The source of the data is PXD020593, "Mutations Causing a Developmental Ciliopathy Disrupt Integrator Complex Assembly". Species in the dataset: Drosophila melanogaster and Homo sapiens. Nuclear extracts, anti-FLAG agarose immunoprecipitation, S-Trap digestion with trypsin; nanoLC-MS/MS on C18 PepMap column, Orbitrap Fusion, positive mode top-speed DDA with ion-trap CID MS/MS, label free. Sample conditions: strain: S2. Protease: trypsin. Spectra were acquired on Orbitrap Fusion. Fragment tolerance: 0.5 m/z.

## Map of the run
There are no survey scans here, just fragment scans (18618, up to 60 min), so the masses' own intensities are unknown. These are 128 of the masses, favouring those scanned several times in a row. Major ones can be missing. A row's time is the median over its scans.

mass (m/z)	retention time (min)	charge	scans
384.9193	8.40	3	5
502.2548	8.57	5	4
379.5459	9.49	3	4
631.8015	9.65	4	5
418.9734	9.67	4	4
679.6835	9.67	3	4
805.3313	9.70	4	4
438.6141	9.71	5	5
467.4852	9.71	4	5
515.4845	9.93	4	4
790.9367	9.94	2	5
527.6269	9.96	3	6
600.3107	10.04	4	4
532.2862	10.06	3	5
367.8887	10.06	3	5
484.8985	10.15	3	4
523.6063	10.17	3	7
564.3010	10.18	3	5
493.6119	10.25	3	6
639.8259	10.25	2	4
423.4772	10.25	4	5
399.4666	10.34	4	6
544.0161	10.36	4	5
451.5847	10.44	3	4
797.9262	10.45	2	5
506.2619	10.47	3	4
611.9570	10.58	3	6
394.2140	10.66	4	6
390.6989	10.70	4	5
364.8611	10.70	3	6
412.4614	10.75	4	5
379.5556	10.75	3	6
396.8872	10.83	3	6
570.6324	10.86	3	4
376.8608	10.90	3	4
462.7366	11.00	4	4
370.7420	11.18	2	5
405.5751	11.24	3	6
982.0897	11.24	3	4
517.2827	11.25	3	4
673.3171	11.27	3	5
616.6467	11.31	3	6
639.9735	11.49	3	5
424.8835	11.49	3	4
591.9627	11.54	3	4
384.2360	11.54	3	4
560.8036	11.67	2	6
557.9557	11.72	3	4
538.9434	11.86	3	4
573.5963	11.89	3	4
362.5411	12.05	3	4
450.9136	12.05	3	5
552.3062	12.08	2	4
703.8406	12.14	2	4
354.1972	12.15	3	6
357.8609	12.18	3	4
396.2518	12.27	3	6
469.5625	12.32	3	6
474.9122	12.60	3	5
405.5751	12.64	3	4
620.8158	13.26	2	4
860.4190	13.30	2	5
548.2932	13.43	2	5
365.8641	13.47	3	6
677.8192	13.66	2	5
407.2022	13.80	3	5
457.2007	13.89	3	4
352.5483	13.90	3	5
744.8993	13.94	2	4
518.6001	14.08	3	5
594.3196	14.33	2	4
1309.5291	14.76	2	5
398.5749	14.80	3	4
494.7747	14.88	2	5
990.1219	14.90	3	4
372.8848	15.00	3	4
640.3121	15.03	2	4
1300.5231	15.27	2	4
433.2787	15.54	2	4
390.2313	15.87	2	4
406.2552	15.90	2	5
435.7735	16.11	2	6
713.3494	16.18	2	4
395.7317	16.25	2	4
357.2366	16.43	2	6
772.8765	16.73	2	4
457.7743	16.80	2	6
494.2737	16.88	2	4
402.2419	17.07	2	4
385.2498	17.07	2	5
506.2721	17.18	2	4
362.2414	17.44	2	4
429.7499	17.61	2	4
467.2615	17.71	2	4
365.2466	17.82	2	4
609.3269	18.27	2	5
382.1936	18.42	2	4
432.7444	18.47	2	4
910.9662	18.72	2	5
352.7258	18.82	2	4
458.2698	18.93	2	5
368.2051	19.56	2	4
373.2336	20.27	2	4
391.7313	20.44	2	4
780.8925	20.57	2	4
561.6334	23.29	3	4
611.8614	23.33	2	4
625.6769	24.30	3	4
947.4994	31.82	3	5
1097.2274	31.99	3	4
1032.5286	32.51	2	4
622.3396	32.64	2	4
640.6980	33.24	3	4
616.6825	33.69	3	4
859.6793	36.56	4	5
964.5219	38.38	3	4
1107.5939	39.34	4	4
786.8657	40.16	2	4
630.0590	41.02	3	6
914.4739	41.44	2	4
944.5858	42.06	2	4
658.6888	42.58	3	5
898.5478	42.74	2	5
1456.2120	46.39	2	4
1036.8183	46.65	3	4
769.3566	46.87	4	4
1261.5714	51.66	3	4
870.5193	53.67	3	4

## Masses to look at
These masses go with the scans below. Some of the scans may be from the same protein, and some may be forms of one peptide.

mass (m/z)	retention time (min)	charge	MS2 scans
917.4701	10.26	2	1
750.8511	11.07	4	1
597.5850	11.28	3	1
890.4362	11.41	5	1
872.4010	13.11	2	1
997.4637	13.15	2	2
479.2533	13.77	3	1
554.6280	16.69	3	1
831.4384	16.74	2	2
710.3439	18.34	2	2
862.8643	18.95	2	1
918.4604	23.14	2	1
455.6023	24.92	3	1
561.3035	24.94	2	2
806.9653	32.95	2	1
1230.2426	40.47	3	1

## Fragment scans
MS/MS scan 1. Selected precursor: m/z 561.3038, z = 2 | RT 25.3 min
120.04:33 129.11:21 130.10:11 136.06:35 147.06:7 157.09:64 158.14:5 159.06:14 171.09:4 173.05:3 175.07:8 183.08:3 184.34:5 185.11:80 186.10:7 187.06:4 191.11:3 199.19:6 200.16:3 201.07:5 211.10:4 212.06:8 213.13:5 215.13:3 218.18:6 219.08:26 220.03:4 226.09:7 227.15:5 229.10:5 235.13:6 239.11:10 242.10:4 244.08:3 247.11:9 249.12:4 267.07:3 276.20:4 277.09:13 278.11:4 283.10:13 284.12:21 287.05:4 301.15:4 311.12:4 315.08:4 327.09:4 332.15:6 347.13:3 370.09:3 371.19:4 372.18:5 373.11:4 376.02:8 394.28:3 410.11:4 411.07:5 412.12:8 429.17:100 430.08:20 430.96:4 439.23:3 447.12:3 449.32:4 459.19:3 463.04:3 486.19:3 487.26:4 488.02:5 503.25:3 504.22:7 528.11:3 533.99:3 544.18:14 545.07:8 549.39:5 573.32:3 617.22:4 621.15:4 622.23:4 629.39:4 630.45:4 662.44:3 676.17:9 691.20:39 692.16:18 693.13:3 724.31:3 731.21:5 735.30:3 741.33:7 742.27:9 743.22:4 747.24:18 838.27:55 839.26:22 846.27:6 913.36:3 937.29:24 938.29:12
Fragment ions: 147.06 [y(1)]; 218.18 [y(2)]; 332.15 [y(3)]; 429.17 [y(4)]; 544.18 [y(5)]; 691.20 [y(6)]; 838.27 [y(7)]; 937.29 [y(8)]; 185.11 [b(2)]; 284.12 [b(3)]; 129.11 [y(1)-H2O]; 201.07 [y(2)-NH3]; 412.12 [y(4)-NH3]; 157.09 [a(2)]; 120.04 [imm. F]; 430.08 [y(4) M+1]; 692.16 [y(6) M+1]; 839.26 [y(7) M+1]; 938.29 [y(8) M+1]
Best candidate: ALVFFDPNAK (firm, 99%)
Source protein: Transcription factor HNF-4 homolog (Hnf4, P49866)

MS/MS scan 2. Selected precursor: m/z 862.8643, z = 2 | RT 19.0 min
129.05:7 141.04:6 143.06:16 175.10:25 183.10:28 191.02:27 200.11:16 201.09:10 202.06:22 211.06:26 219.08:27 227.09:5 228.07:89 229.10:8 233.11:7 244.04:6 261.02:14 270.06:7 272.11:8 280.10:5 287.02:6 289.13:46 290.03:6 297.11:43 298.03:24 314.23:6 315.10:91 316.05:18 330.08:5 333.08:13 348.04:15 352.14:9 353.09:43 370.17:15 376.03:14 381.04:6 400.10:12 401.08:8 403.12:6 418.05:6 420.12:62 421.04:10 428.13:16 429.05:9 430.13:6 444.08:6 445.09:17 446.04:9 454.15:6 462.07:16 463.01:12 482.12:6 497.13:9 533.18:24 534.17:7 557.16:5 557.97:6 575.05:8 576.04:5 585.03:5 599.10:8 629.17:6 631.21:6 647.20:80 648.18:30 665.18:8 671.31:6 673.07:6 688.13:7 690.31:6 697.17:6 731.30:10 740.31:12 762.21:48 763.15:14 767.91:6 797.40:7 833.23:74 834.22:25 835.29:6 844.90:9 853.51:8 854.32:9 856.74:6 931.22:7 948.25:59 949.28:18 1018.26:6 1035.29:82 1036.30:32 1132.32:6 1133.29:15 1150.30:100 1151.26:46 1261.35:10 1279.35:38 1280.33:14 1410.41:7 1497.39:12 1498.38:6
Fragment ions: 175.10 [y(1)]; 289.13 [y(2)]; 420.12 [y(3)]; 533.18 [y(4)]; 647.20 [y(5)]; 762.21 [y(6)]; 833.23 [y(7)]; 948.25 [y(8)]; 1035.29 [y(9)]; 1150.30 [y(10)]; 1279.35 [y(11)]; 1410.41 [y(12)]; 1497.39 [y(13)]; 228.07 [b(2)]; 315.10 [b(3)]; 575.05 [b(5)]; 690.31 [b(6)]; 272.11 [y(2)-NH3]; 403.12 [y(3)-NH3]; 629.17 [y(5)-H2O]; 931.22 [y(8)-NH3]; 1018.26 [y(9)-NH3]; 1132.32 [y(10)-H2O]; 1133.29 [y(10)-NH3]; 1261.35 [y(11)-H2O]; 740.31 [y(13)-H2O 2+]; 211.06 [b(2)-NH3]; 297.11 [b(3)-H2O]; 428.13 [b(4)-H2O]; 557.16 [b(5)-H2O]; 557.97 [b(5)-NH3]; 673.07 [b(6)-NH3]; 200.11 [a(2)]; 287.02 [a(3)]; 418.05 [a(4)]; 421.04 [y(3) M+1]; 534.17 [y(4) M+1]; 648.18 [y(5) M+1]; 763.15 [y(6) M+1]; 834.22 [y(7) M+1]; 949.28 [y(8) M+1]; 1036.30 [y(9) M+1]; 1151.26 [y(10) M+1]; 1280.33 [y(11) M+1]; 1498.38 [y(13) M+1]
Best candidate: LNSMEDSDADNLMNR (firm, 99%)
Source protein: Mesoderm-expressed 2, isoform B (Mes2, Q9VNP3)

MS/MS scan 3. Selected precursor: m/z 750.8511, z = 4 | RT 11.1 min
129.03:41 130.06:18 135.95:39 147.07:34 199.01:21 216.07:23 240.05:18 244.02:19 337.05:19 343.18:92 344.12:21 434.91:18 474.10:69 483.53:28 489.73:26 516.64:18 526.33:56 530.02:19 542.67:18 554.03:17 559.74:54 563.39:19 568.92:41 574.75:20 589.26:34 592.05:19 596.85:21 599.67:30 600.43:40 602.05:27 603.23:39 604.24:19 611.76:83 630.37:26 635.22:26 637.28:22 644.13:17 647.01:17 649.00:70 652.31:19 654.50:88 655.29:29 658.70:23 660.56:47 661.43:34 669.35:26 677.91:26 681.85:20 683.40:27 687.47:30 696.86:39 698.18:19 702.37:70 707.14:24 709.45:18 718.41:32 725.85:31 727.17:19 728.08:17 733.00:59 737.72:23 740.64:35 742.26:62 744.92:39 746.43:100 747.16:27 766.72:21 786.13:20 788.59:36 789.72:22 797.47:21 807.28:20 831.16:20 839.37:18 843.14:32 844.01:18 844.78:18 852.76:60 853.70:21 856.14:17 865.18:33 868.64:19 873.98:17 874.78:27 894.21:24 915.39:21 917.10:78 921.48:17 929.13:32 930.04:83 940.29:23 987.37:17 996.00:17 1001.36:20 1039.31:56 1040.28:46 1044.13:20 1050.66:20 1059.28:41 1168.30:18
Fragment ions: 147.07 [y(1)]; 343.18 [y(3)]; 474.10 [y(4)]; 589.26 [y(5)]; 702.37 [y(6)]; 865.18 [y(7)]; 1039.31 [y(9)]; 929.13 [y(23) 3+]; 216.07 [b(2)]; 526.33 [b(13) 3+]; 852.76 [b(14) 2+]; 917.10 [b(15) 2+]; 611.76 [b(15) 3+]; 843.14 [b(21) 3+]; 129.03 [y(1)-H2O]; 199.01 [b(2)-NH3]; 135.95 [imm. Y]; 1040.28 [y(9) M+1]
Best candidate: SQHQHQQHATHQQQQESSYLDMPVK (firm, 99%)
Source protein: Transcription factor HNF-4 homolog (Hnf4, P49866)

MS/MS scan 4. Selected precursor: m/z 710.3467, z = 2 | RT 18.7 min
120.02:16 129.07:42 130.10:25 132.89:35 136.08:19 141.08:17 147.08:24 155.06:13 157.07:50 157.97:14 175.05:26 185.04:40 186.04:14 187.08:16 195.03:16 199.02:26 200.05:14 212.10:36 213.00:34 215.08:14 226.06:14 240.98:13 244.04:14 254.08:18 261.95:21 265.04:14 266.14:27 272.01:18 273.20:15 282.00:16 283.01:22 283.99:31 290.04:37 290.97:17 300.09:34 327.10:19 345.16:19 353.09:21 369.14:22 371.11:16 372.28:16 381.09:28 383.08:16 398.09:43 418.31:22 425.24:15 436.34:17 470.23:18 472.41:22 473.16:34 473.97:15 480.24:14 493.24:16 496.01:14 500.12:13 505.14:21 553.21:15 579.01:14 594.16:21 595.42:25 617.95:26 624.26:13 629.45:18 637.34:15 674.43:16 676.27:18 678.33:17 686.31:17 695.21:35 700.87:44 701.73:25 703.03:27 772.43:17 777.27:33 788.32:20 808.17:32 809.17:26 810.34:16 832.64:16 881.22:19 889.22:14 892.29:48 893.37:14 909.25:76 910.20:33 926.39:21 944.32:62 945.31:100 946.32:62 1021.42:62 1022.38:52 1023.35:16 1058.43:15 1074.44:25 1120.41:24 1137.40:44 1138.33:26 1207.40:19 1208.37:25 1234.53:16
Fragment ions: 175.05 [y(1)]; 695.21 [y(5)]; 808.17 [y(6)]; 909.25 [y(7)]; 1022.38 [y(8)]; 1137.40 [y(9)]; 1208.37 [y(10)]; 212.10 [b(2)]; 283.01 [b(3)]; 398.09 [b(4)]; 157.07 [y(1)-H2O]; 272.01 [y(2)-NH3]; 1120.41 [y(9)-NH3]; 195.03 [b(2)-NH3]; 265.04 [b(3)-H2O]; 381.09 [b(4)-NH3]; 493.24 [b(5)-H2O]; 594.16 [b(6)-H2O]; 700.87 [precursor-H2O 2+]; 136.08 [imm. Y]; 910.20 [y(7) M+1]; 1023.35 [y(8) M+1]; 1138.33 [y(9) M+1]
Best candidate: NPADITLNEYNR (firm, 99%)
Source protein: Transcription factor HNF-4 homolog (Hnf4, P49866)

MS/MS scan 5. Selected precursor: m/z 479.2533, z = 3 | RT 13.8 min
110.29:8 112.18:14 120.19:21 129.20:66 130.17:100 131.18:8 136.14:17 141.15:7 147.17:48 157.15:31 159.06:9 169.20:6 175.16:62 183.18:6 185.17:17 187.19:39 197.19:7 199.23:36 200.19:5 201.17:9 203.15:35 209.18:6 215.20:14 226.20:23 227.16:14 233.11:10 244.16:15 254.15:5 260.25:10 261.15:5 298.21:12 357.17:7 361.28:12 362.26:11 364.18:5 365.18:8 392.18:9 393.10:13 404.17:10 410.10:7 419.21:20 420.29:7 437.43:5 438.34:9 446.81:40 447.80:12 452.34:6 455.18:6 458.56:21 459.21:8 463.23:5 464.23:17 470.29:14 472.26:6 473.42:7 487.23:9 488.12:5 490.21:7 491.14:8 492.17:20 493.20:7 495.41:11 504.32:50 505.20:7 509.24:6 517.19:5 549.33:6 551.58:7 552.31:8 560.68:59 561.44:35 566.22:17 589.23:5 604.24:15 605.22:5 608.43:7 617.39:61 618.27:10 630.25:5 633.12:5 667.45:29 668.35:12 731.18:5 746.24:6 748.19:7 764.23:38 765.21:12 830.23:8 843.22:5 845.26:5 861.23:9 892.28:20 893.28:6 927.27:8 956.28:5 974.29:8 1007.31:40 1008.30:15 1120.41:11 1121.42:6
Fragment ions: 147.17 [y(1)]; 260.25 [y(2)]; 361.28 [y(3)]; 490.21 [y(4)]; 604.24 [y(5)]; 764.23 [y(6)]; 892.28 [y(7)]; 446.81 [y(7) 2+]; 1007.31 [y(8)]; 504.32 [y(8) 2+]; 1120.41 [y(9)]; 560.68 [y(9) 2+]; 617.39 [y(10) 2+]; 203.15 [b(2)]; 472.26 [y(4)-H2O]; 175.16 [a(2)]; 298.21 [y(7) 3+ or b(3)-H2O]; 605.22 [y(5) M+1]; 765.21 [y(6) M+1]; 893.28 [y(7) M+1]; 1008.30 [y(8) M+1]; 1121.42 [y(9) M+1]
Best candidate: TTILDKC(cam)NETIK (firm, 99%)
Source protein: Heat shock 70 kDa protein cognate 4 (Hsc70-4, P11147)

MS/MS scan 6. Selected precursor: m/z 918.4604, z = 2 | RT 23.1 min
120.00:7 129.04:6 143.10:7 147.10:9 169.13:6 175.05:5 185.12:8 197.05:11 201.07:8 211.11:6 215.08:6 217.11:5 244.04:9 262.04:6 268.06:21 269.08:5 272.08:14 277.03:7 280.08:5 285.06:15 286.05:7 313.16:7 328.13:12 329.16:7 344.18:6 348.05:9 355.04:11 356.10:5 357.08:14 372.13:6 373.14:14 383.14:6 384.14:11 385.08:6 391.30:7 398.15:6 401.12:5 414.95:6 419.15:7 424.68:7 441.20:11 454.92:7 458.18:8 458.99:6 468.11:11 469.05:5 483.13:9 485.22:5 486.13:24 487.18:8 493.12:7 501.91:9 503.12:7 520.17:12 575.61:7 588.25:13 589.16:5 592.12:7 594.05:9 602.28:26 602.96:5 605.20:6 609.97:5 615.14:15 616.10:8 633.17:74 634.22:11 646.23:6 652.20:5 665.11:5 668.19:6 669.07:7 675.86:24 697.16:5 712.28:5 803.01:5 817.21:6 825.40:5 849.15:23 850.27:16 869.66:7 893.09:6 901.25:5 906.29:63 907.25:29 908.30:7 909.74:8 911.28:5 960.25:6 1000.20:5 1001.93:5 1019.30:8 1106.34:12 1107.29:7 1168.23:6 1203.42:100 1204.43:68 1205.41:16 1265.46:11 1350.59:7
Fragment ions: 175.05 [y(1)]; 262.04 [y(2)]; 594.05 [y(6)]; 665.11 [y(7)]; 849.15 [y(9)]; 906.29 [y(10)]; 1019.30 [y(11)]; 1106.34 [y(12)]; 1203.42 [y(13)]; 602.28 [y(13) 2+]; 1350.59 [y(14)]; 675.86 [y(14) 2+]; 215.08 [b(2)]; 286.05 [b(3)]; 357.08 [b(4)]; 486.13 [b(5)]; 633.17 [b(6)]; 817.21 [b(8)]; 244.04 [y(2)-H2O]; 197.05 [b(2)-H2O]; 268.06 [b(3)-H2O]; 468.11 [b(5)-H2O]; 615.14 [b(6)-H2O]; 712.28 [b(7)-H2O]; 458.18 [a(5)]; 605.20 [a(6)]; 120.00 [imm. F]; 487.18 [b(5) M+1]; 634.22 [b(6) M+1]; 850.27 [y(9) M+1]; 907.25 [y(10) M+1]; 1107.29 [y(12) M+1]; 1204.43 [y(13) M+1]
Best candidate: LTAAEFPSLGPSASASSSR (firm, 99%)
Source protein: RING-type E3 ubiquitin transferase (CG11414, Q8IGT4)

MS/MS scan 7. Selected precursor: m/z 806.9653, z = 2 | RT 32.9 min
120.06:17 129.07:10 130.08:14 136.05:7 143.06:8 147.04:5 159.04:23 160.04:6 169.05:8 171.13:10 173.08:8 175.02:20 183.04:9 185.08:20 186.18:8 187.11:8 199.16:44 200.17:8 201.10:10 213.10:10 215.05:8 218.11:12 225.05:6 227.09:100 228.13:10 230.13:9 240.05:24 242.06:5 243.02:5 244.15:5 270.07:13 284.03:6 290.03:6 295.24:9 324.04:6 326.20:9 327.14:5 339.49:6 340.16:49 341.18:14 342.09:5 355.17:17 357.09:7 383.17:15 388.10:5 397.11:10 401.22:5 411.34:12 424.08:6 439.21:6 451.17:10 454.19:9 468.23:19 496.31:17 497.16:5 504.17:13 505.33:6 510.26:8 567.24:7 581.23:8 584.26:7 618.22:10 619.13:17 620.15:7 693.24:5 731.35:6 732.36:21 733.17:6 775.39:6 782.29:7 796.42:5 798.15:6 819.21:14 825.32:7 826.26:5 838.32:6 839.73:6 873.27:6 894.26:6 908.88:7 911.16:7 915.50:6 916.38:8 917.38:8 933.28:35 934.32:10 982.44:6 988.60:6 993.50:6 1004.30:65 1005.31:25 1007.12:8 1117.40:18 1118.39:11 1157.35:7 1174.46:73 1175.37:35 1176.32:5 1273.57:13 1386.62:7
Fragment ions: 175.02 [y(1)]; 290.03 [y(2)]; 504.17 [y(4)]; 619.13 [y(5)]; 732.36 [y(6)]; 819.21 [y(7)]; 933.28 [y(8)]; 1004.30 [y(9)]; 1117.40 [y(10)]; 1174.46 [y(11)]; 1273.57 [y(12)]; 1386.62 [y(13)]; 227.09 [b(2)]; 340.16 [b(3)]; 439.21 [b(4)]; 496.31 [b(5)]; 916.38 [y(8)-NH3]; 199.16 [a(2)]; 411.34 [a(4)]; 468.23 [a(5)]; 581.23 [a(6)]; 497.16 [b(5) M+1]; 620.15 [y(5) M+1]; 733.17 [y(6) M+1]; 934.32 [y(8) M+1]; 1005.31 [y(9) M+1]; 1118.39 [y(10) M+1]; 1175.37 [y(11) M+1]
Best candidate: ILLVGIANSLDLTDR (firm, 99%)
Source protein: Cell division control protein (cdc6, Q06K04)

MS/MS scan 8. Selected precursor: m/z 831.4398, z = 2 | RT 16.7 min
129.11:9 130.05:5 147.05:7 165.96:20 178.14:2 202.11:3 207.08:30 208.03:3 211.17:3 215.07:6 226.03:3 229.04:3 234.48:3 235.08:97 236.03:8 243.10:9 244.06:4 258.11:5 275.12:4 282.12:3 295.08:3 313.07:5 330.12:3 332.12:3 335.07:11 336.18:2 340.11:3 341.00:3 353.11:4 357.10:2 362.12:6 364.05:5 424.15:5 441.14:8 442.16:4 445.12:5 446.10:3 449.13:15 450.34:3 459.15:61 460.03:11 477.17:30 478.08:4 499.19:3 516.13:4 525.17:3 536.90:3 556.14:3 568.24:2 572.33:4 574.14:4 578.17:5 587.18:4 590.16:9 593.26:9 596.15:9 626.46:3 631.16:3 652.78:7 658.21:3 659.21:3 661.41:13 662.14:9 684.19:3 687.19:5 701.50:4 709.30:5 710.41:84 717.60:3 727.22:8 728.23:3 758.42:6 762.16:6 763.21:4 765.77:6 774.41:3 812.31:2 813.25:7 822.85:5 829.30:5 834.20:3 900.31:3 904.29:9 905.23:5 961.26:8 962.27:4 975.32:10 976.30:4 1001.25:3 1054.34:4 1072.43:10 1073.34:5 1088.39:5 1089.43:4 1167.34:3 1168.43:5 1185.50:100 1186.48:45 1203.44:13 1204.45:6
Fragment ions: 147.05 [y(1)]; 275.12 [y(2)]; 362.12 [y(3)]; 459.15 [y(4)]; 590.16 [y(5)]; 904.29 [y(9)]; 975.32 [y(10)]; 1088.39 [y(11)]; 1185.50 [y(12)]; 662.14 [y(13) 2+]; 710.41 [y(14) 2+]; 243.10 [b(2)]; 340.11 [b(3)]; 477.17 [b(4)]; 574.14 [b(5)]; 687.19 [b(6)]; 829.30 [b(8)]; 900.31 [b(9)]; 1072.43 [b(11)]; 1203.44 [b(12)]; 258.11 [y(2)-NH3]; 441.14 [y(4)-H2O]; 1168.43 [y(12)-NH3]; 556.14 [b(5)-H2O]; 215.07 [a(2)]; 449.13 [a(4)]; 659.21 [a(6)]; 129.11 [y(1)-H2O or y(2)-H2O 2+]; 593.26 [y(12) 2+ or b(12)-H2O 2+]; 460.03 [y(4) M+1]; 478.08 [b(4) M+1]; 905.23 [y(9) M+1]; 976.30 [y(10) M+1]; 1073.34 [b(11) M+1]; 1089.43 [y(11) M+1]; 1186.48 [y(12) M+1]; 1204.45 [b(12) M+1]
Best candidate: LEPHPLAAATAMPSQK (firm, 99%)
Source protein: Mesoderm-expressed 2, isoform B (Mes2, Q9VNP3)

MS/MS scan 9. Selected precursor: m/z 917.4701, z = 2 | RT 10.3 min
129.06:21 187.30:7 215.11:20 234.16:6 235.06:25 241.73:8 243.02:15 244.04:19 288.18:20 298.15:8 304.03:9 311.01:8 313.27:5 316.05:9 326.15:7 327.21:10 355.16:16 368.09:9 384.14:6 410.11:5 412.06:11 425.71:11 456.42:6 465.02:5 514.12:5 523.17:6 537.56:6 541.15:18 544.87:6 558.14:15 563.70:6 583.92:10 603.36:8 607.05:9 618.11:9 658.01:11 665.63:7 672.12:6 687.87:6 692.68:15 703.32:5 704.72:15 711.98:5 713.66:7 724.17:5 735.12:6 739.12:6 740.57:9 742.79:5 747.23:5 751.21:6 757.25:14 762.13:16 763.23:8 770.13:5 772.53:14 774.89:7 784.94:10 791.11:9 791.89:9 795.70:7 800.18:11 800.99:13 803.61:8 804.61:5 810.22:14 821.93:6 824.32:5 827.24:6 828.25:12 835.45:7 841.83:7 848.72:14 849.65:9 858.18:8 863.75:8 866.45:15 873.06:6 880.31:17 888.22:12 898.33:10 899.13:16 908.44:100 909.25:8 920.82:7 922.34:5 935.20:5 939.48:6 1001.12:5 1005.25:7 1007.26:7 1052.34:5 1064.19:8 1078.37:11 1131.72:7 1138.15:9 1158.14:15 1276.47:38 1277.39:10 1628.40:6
Fragment ions: 762.13 [y(7)]; 1007.26 [y(10)]; 1078.37 [y(11)]; 1276.47 [y(13)]; 215.11 [b(2)]; 316.05 [b(3)]; 558.14 [b(5)]; 827.24 [b(8)]; 298.15 [b(3)-H2O]; 412.06 [b(4)-H2O]; 541.15 [b(5)-NH3]; 739.12 [b(7)-NH3]; 288.18 [a(3)]; 810.22 [b(8)-NH3 or y(16) 2+]; 908.44 [precursor-H2O 2+]; 763.23 [y(7) M+1]; 1277.39 [y(13) M+1]
Best candidate: TITNKPTASGTASDNVTR (firm, 99%)
Source protein: 205 kDa microtubule-associated protein (Map205, P23226)

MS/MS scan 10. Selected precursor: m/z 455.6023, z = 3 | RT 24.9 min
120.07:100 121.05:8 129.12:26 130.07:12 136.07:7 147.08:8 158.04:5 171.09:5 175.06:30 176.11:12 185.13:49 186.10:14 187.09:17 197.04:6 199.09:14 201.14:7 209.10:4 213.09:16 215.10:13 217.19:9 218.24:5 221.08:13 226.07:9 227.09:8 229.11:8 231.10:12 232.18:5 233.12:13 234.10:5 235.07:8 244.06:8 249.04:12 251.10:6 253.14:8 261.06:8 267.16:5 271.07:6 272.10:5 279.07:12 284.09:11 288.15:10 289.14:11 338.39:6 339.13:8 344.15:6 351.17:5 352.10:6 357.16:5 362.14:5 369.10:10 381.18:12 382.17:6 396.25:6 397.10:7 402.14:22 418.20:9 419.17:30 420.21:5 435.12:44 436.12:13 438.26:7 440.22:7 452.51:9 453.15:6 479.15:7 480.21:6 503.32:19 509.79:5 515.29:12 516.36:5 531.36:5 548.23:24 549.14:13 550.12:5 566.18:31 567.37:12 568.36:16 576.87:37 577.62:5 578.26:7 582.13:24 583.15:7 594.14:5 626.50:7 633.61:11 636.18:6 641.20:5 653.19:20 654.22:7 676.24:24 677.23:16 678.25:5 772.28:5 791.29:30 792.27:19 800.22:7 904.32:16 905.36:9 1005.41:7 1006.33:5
Fragment ions: 175.06 [y(1)]; 435.12 [y(3)]; 548.23 [y(4)]; 676.24 [y(5)]; 791.29 [y(6)]; 396.25 [y(6) 2+]; 904.32 [y(7)]; 452.51 [y(7) 2+]; 1005.41 [y(8)]; 503.32 [y(8) 2+]; 576.87 [y(9) 2+]; 633.61 [y(10) 2+]; 213.09 [b(2)]; 185.13 [a(2)]; 120.07 [imm. F]; 136.07 [imm. Y]; 436.12 [y(3) M+1]; 792.27 [y(6) M+1]; 905.36 [y(7) M+1]; 1006.33 [y(8) M+1]
Best candidate: VLFTLDKLPYR (firm, 99%)
Source protein: RING-type E3 ubiquitin transferase (CG11414, Q8IGT4)

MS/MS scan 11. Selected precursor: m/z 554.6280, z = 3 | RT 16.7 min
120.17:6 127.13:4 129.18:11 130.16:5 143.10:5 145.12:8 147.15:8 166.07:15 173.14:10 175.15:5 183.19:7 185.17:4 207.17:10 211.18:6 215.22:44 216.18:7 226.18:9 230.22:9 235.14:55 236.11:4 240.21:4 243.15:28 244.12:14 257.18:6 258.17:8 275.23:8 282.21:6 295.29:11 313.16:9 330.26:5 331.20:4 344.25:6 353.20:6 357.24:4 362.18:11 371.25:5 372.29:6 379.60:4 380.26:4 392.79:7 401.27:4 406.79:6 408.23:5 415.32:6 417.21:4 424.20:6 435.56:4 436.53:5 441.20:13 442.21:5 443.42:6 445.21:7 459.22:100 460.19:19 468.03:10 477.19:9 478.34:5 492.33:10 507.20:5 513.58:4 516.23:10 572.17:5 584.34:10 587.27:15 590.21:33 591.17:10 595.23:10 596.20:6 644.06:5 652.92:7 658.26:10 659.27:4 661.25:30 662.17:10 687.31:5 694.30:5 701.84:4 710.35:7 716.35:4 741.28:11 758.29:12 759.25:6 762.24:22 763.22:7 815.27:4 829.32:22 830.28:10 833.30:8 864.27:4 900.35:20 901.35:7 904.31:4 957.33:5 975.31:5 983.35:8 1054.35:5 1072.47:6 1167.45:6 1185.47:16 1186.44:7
Same neutral mass as scan 8, at another charge and at about the same time. Recurring here: scan 8's b(11), y(1), y(3), y(4), y(5), y(9), y(10) and y(14) 2+.
Fragment ions: 147.15 [y(1)]; 362.18 [y(3)]; 459.22 [y(4)]; 590.21 [y(5)]; 661.25 [y(6)]; 762.24 [y(7)]; 833.30 [y(8)]; 417.21 [y(8) 2+]; 904.31 [y(9)]; 975.31 [y(10)]; 710.35 [y(14) 2+]; 243.15 [b(2)]; 477.19 [b(4)]; 687.31 [b(6)]; 379.60 [b(7) 2+]; 829.32 [b(8)]; 415.32 [b(8) 2+]; 900.35 [b(9)]; 1072.47 [b(11)]; 694.30 [b(14) 2+]; 441.20 [y(4)-H2O]; 572.17 [y(5)-H2O]; 815.27 [y(8)-H2O]; 584.34 [y(12)-H2O 2+]; 492.33 [b(10)-H2O 2+]; 230.22 [y(4) 2+ or b(4)-H2O 2+]; 758.29 [b(7) or b(15) 2+]; 1185.47 [y(12) or b(12)-H2O]; 442.21 [y(4)-H2O M+1]; 460.19 [y(4) M+1]; 591.17 [y(5) M+1]; 662.17 [y(6) M+1]; 763.22 [y(7) M+1]; 830.28 [b(8) M+1]; 901.35 [b(9) M+1]
Best candidate: LEPHPLAAATAMPSQK (firm, 99%)
Source protein: Mesoderm-expressed 2, isoform B (Mes2, Q9VNP3)

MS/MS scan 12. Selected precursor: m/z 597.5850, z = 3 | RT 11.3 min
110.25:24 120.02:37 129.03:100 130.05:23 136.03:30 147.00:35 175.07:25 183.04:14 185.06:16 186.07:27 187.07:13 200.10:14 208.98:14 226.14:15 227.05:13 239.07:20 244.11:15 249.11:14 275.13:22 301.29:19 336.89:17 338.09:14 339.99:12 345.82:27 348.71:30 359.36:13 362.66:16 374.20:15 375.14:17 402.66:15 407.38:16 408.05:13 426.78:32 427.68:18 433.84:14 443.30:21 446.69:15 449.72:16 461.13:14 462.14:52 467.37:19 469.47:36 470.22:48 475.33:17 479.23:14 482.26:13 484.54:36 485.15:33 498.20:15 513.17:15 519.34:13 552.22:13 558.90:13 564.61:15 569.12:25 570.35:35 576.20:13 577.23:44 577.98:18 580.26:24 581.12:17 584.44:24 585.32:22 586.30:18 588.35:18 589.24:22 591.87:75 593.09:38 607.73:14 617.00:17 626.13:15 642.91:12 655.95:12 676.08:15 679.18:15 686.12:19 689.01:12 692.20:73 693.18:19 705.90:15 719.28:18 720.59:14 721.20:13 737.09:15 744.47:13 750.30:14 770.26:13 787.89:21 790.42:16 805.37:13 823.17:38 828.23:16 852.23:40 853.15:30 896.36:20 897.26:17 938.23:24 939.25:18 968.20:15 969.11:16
Fragment ions: 175.07 [y(1)]; 375.14 [y(3)]; 462.14 [y(4)]; 577.23 [y(5)]; 692.20 [y(6)]; 823.17 [y(7)]; 938.23 [y(8)]; 469.47 [y(8) 2+]; 362.66 [b(6) 2+]; 968.20 [b(8)]; 484.54 [b(8) 2+]; 607.73 [b(10) 2+]; 136.03 [imm. Y]; 693.18 [y(6) M+1]; 939.25 [y(8) M+1]
Best candidate: AQHHSYEDMDDSSIR (firm, 99%)
Source protein: Mesoderm-expressed 2, isoform B (Mes2, Q9VNP3)

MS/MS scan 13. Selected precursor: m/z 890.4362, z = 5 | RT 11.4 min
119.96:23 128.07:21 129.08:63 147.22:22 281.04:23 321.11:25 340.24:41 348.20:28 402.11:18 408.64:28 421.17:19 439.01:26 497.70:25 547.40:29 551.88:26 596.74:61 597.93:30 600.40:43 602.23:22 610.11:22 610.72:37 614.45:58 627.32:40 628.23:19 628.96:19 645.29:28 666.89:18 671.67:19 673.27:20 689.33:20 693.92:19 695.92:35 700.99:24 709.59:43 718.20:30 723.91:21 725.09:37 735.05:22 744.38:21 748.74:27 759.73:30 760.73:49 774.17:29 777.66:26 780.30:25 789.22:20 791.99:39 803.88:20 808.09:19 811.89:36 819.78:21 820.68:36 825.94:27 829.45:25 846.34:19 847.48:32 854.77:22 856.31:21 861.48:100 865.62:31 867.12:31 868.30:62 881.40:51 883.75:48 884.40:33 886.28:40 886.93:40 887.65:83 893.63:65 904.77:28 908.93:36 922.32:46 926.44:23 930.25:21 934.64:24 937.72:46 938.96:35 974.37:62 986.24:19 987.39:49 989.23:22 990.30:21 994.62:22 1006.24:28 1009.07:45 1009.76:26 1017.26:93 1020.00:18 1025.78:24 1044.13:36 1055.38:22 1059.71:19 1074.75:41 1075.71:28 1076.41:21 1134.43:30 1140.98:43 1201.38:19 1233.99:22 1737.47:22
Fragment ions: -
Best candidate: unidentified

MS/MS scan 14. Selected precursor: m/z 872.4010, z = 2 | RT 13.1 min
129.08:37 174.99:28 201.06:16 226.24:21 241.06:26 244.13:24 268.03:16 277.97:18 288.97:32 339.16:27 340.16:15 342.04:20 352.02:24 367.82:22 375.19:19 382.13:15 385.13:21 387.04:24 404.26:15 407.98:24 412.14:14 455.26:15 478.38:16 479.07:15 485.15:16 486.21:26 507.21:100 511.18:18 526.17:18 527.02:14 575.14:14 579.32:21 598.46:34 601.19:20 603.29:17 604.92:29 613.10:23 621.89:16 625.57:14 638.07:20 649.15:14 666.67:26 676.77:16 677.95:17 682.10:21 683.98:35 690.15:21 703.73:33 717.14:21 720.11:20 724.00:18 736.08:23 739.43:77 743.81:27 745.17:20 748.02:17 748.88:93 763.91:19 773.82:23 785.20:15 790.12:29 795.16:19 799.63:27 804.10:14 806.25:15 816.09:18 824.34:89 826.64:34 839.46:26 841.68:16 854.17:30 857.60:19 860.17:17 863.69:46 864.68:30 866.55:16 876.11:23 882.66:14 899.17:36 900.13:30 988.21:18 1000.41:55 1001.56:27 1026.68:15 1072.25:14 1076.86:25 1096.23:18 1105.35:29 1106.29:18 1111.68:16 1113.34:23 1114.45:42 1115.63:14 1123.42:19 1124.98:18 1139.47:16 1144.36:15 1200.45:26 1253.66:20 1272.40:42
Fragment ions: 174.99 [y(1)]; 507.21 [y(5)]; 736.08 [y(7)]; 899.17 [y(8)]; 1000.41 [y(9)]; 1113.34 [y(10)]; 1200.45 [y(11)]; 455.26 [b(4)-H2O]; 526.17 [b(5)-H2O]; 613.10 [b(6)-H2O]; 1105.35 [b(10)-NH3]; 603.29 [a(6)]; 863.69 [precursor-H2O 2+]; 1001.56 [y(9) M+1]; 1106.29 [b(10)-NH3 M+1]
Best candidate: FTHSASLTYNN(deam)GSTSR (good, 95%)
Source protein: 205 kDa microtubule-associated protein (Map205, P23226)

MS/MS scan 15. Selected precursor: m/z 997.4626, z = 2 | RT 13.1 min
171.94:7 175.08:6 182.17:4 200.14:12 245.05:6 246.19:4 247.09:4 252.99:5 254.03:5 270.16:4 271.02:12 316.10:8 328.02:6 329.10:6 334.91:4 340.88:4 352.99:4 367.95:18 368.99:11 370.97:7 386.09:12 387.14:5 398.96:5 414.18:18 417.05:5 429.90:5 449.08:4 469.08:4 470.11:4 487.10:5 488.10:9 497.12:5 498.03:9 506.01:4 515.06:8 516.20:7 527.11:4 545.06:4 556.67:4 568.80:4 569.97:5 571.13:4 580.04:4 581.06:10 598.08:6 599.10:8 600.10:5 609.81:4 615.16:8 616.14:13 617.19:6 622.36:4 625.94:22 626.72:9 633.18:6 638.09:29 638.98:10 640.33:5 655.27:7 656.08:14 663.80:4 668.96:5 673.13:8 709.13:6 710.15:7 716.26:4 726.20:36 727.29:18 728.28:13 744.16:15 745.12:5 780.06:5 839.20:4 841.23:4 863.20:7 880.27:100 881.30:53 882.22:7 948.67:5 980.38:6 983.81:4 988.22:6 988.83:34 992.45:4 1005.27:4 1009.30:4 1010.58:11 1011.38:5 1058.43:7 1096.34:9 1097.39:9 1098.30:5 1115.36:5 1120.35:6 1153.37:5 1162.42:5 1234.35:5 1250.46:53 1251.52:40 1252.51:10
Fragment ions: 175.08 [y(1)]; 414.18 [y(4)]; 726.20 [y(7)]; 880.27 [y(9)]; 1009.30 [y(10)]; 1153.37 [y(12)]; 1250.46 [y(13)]; 625.94 [y(13) 2+]; 200.14 [b(2)]; 271.02 [b(3)]; 386.09 [b(4)]; 616.14 [b(6)]; 673.13 [b(7)]; 744.16 [b(8)]; 841.23 [b(9)]; 992.45 [y(10)-NH3]; 252.99 [b(3)-H2O]; 367.95 [b(4)-H2O]; 498.03 [b(5)-NH3]; 598.08 [b(6)-H2O]; 599.10 [b(6)-NH3]; 655.27 [b(7)-H2O]; 656.08 [b(7)-NH3]; 171.94 [a(2)]; 487.10 [a(5)]; 716.26 [a(8)]; 515.06 [b(5) or y(5)]; 1096.34 [y(11) or b(12)-H2O]; 617.19 [b(6) M+1]; 745.12 [b(8) M+1]; 881.30 [y(9) M+1]; 1251.52 [y(13) M+1]
Best candidate: QAADETGAPGSEPGPNTPAAR (good, 95%); QAADTEGAPGSEPGPNTPAAR (speculative, 5%)
Source protein: GEO10739p1 (CG13381, Q4V604)

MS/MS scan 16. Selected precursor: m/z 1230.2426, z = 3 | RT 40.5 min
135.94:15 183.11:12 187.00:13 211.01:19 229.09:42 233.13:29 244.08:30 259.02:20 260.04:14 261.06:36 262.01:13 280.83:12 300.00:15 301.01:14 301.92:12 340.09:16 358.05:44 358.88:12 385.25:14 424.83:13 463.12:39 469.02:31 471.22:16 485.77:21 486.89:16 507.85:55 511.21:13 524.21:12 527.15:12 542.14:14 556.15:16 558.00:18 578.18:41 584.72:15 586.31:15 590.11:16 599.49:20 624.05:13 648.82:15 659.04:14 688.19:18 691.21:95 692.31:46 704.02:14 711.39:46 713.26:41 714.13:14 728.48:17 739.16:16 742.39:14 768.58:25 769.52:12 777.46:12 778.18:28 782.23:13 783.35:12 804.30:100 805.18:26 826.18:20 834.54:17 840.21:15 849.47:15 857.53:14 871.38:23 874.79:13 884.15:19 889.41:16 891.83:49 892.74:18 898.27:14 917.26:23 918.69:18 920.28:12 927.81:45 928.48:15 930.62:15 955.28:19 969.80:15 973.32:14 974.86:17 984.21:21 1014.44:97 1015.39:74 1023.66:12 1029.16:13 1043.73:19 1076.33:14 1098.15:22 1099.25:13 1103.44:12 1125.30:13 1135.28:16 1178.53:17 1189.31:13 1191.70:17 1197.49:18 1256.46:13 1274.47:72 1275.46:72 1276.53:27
Fragment ions: 262.01 [y(2)]; 463.12 [y(4)]; 578.18 [y(5)]; 691.21 [y(6)]; 804.30 [y(7)]; 917.26 [y(8)]; 1014.44 [y(9)]; 507.85 [y(9) 2+]; 1274.47 [y(11)]; 711.39 [y(12) 2+]; 688.19 [b(7)]; 648.82 [b(13) 2+]; 713.26 [b(14) 2+]; 891.83 [b(17) 2+]; 927.81 [b(18) 2+]; 1256.46 [b(24) 2+]; 244.08 [y(2)-H2O]; 358.05 [y(3)-H2O]; 955.28 [a(10)]; 1197.49 [b(12) or y(21) 2+]; 135.94 [imm. Y]; 358.88 [y(3)-H2O M+1]; 692.31 [y(6) M+1]; 805.18 [y(7) M+1]; 1015.39 [y(9) M+1]; 1275.46 [y(11) M+1]
Best candidate: SGDEDIAHASDVVEELDAIDADFPYPLILDSNSR (firm, 99%)
Source protein: Mesoderm-expressed 2, isoform B (Mes2, Q9VNP3)

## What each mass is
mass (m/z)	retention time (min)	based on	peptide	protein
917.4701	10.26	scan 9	TITNKPTASGTASDNVTR	Map205
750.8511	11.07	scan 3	SQHQHQQHATHQQQQESSYLDMPVK	Hnf4
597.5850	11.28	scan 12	AQHHSYEDMDDSSIR	Mes2
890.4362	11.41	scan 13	unknown	-
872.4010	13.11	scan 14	FTHSASLTYNN(deam)GSTSR	Map205
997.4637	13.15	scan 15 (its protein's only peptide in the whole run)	QAADETGAPGSEPGPNTPAAR	GEO10739p1 (Q4V604) (rests on one peptide)
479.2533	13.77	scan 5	TTILDKC(cam)NETIK	Hsc70-4
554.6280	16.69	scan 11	LEPHPLAAATAMPSQK	Mes2
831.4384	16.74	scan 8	LEPHPLAAATAMPSQK	Mes2
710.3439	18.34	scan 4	NPADITLNEYNR	Hnf4
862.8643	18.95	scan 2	LNSMEDSDADNLMNR	Mes2
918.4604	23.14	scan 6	LTAAEFPSLGPSASASSSR	RING-type E3 ubiquitin transferase (Q8IGT4)
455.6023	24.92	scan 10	VLFTLDKLPYR	RING-type E3 ubiquitin transferase (Q8IGT4)
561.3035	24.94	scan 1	ALVFFDPNAK	Hnf4
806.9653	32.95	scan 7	ILLVGIANSLDLTDR	cdc6
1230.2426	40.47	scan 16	SGDEDIAHASDVVEELDAIDADFPYPLILDSNSR	Mes2

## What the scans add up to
- Scans 1, 3 and 4: 3 peptides of Transcription factor HNF-4 homolog (Hnf4, P49866). These scans cover residues 384-393, 580-604 and 647-658 of its 704 residues.
- Scans 2, 8, 11, 12 and 16: 4 peptides of Mesoderm-expressed 2, isoform B (Mes2, Q9VNP3). These scans cover residues 33-48, 272-320 and 407-421 of its 437 residues.
- Scans 6 and 10: 2 peptides of RING-type E3 ubiquitin transferase (CG11414, Q8IGT4). These scans cover residues 94-104 and 551-569 of its 867 residues.
- Scans 9 and 14: 2 peptides of 205 kDa microtubule-associated protein (Map205, P23226). These scans cover residues 908-925 and 1051-1066 of its 1185 residues.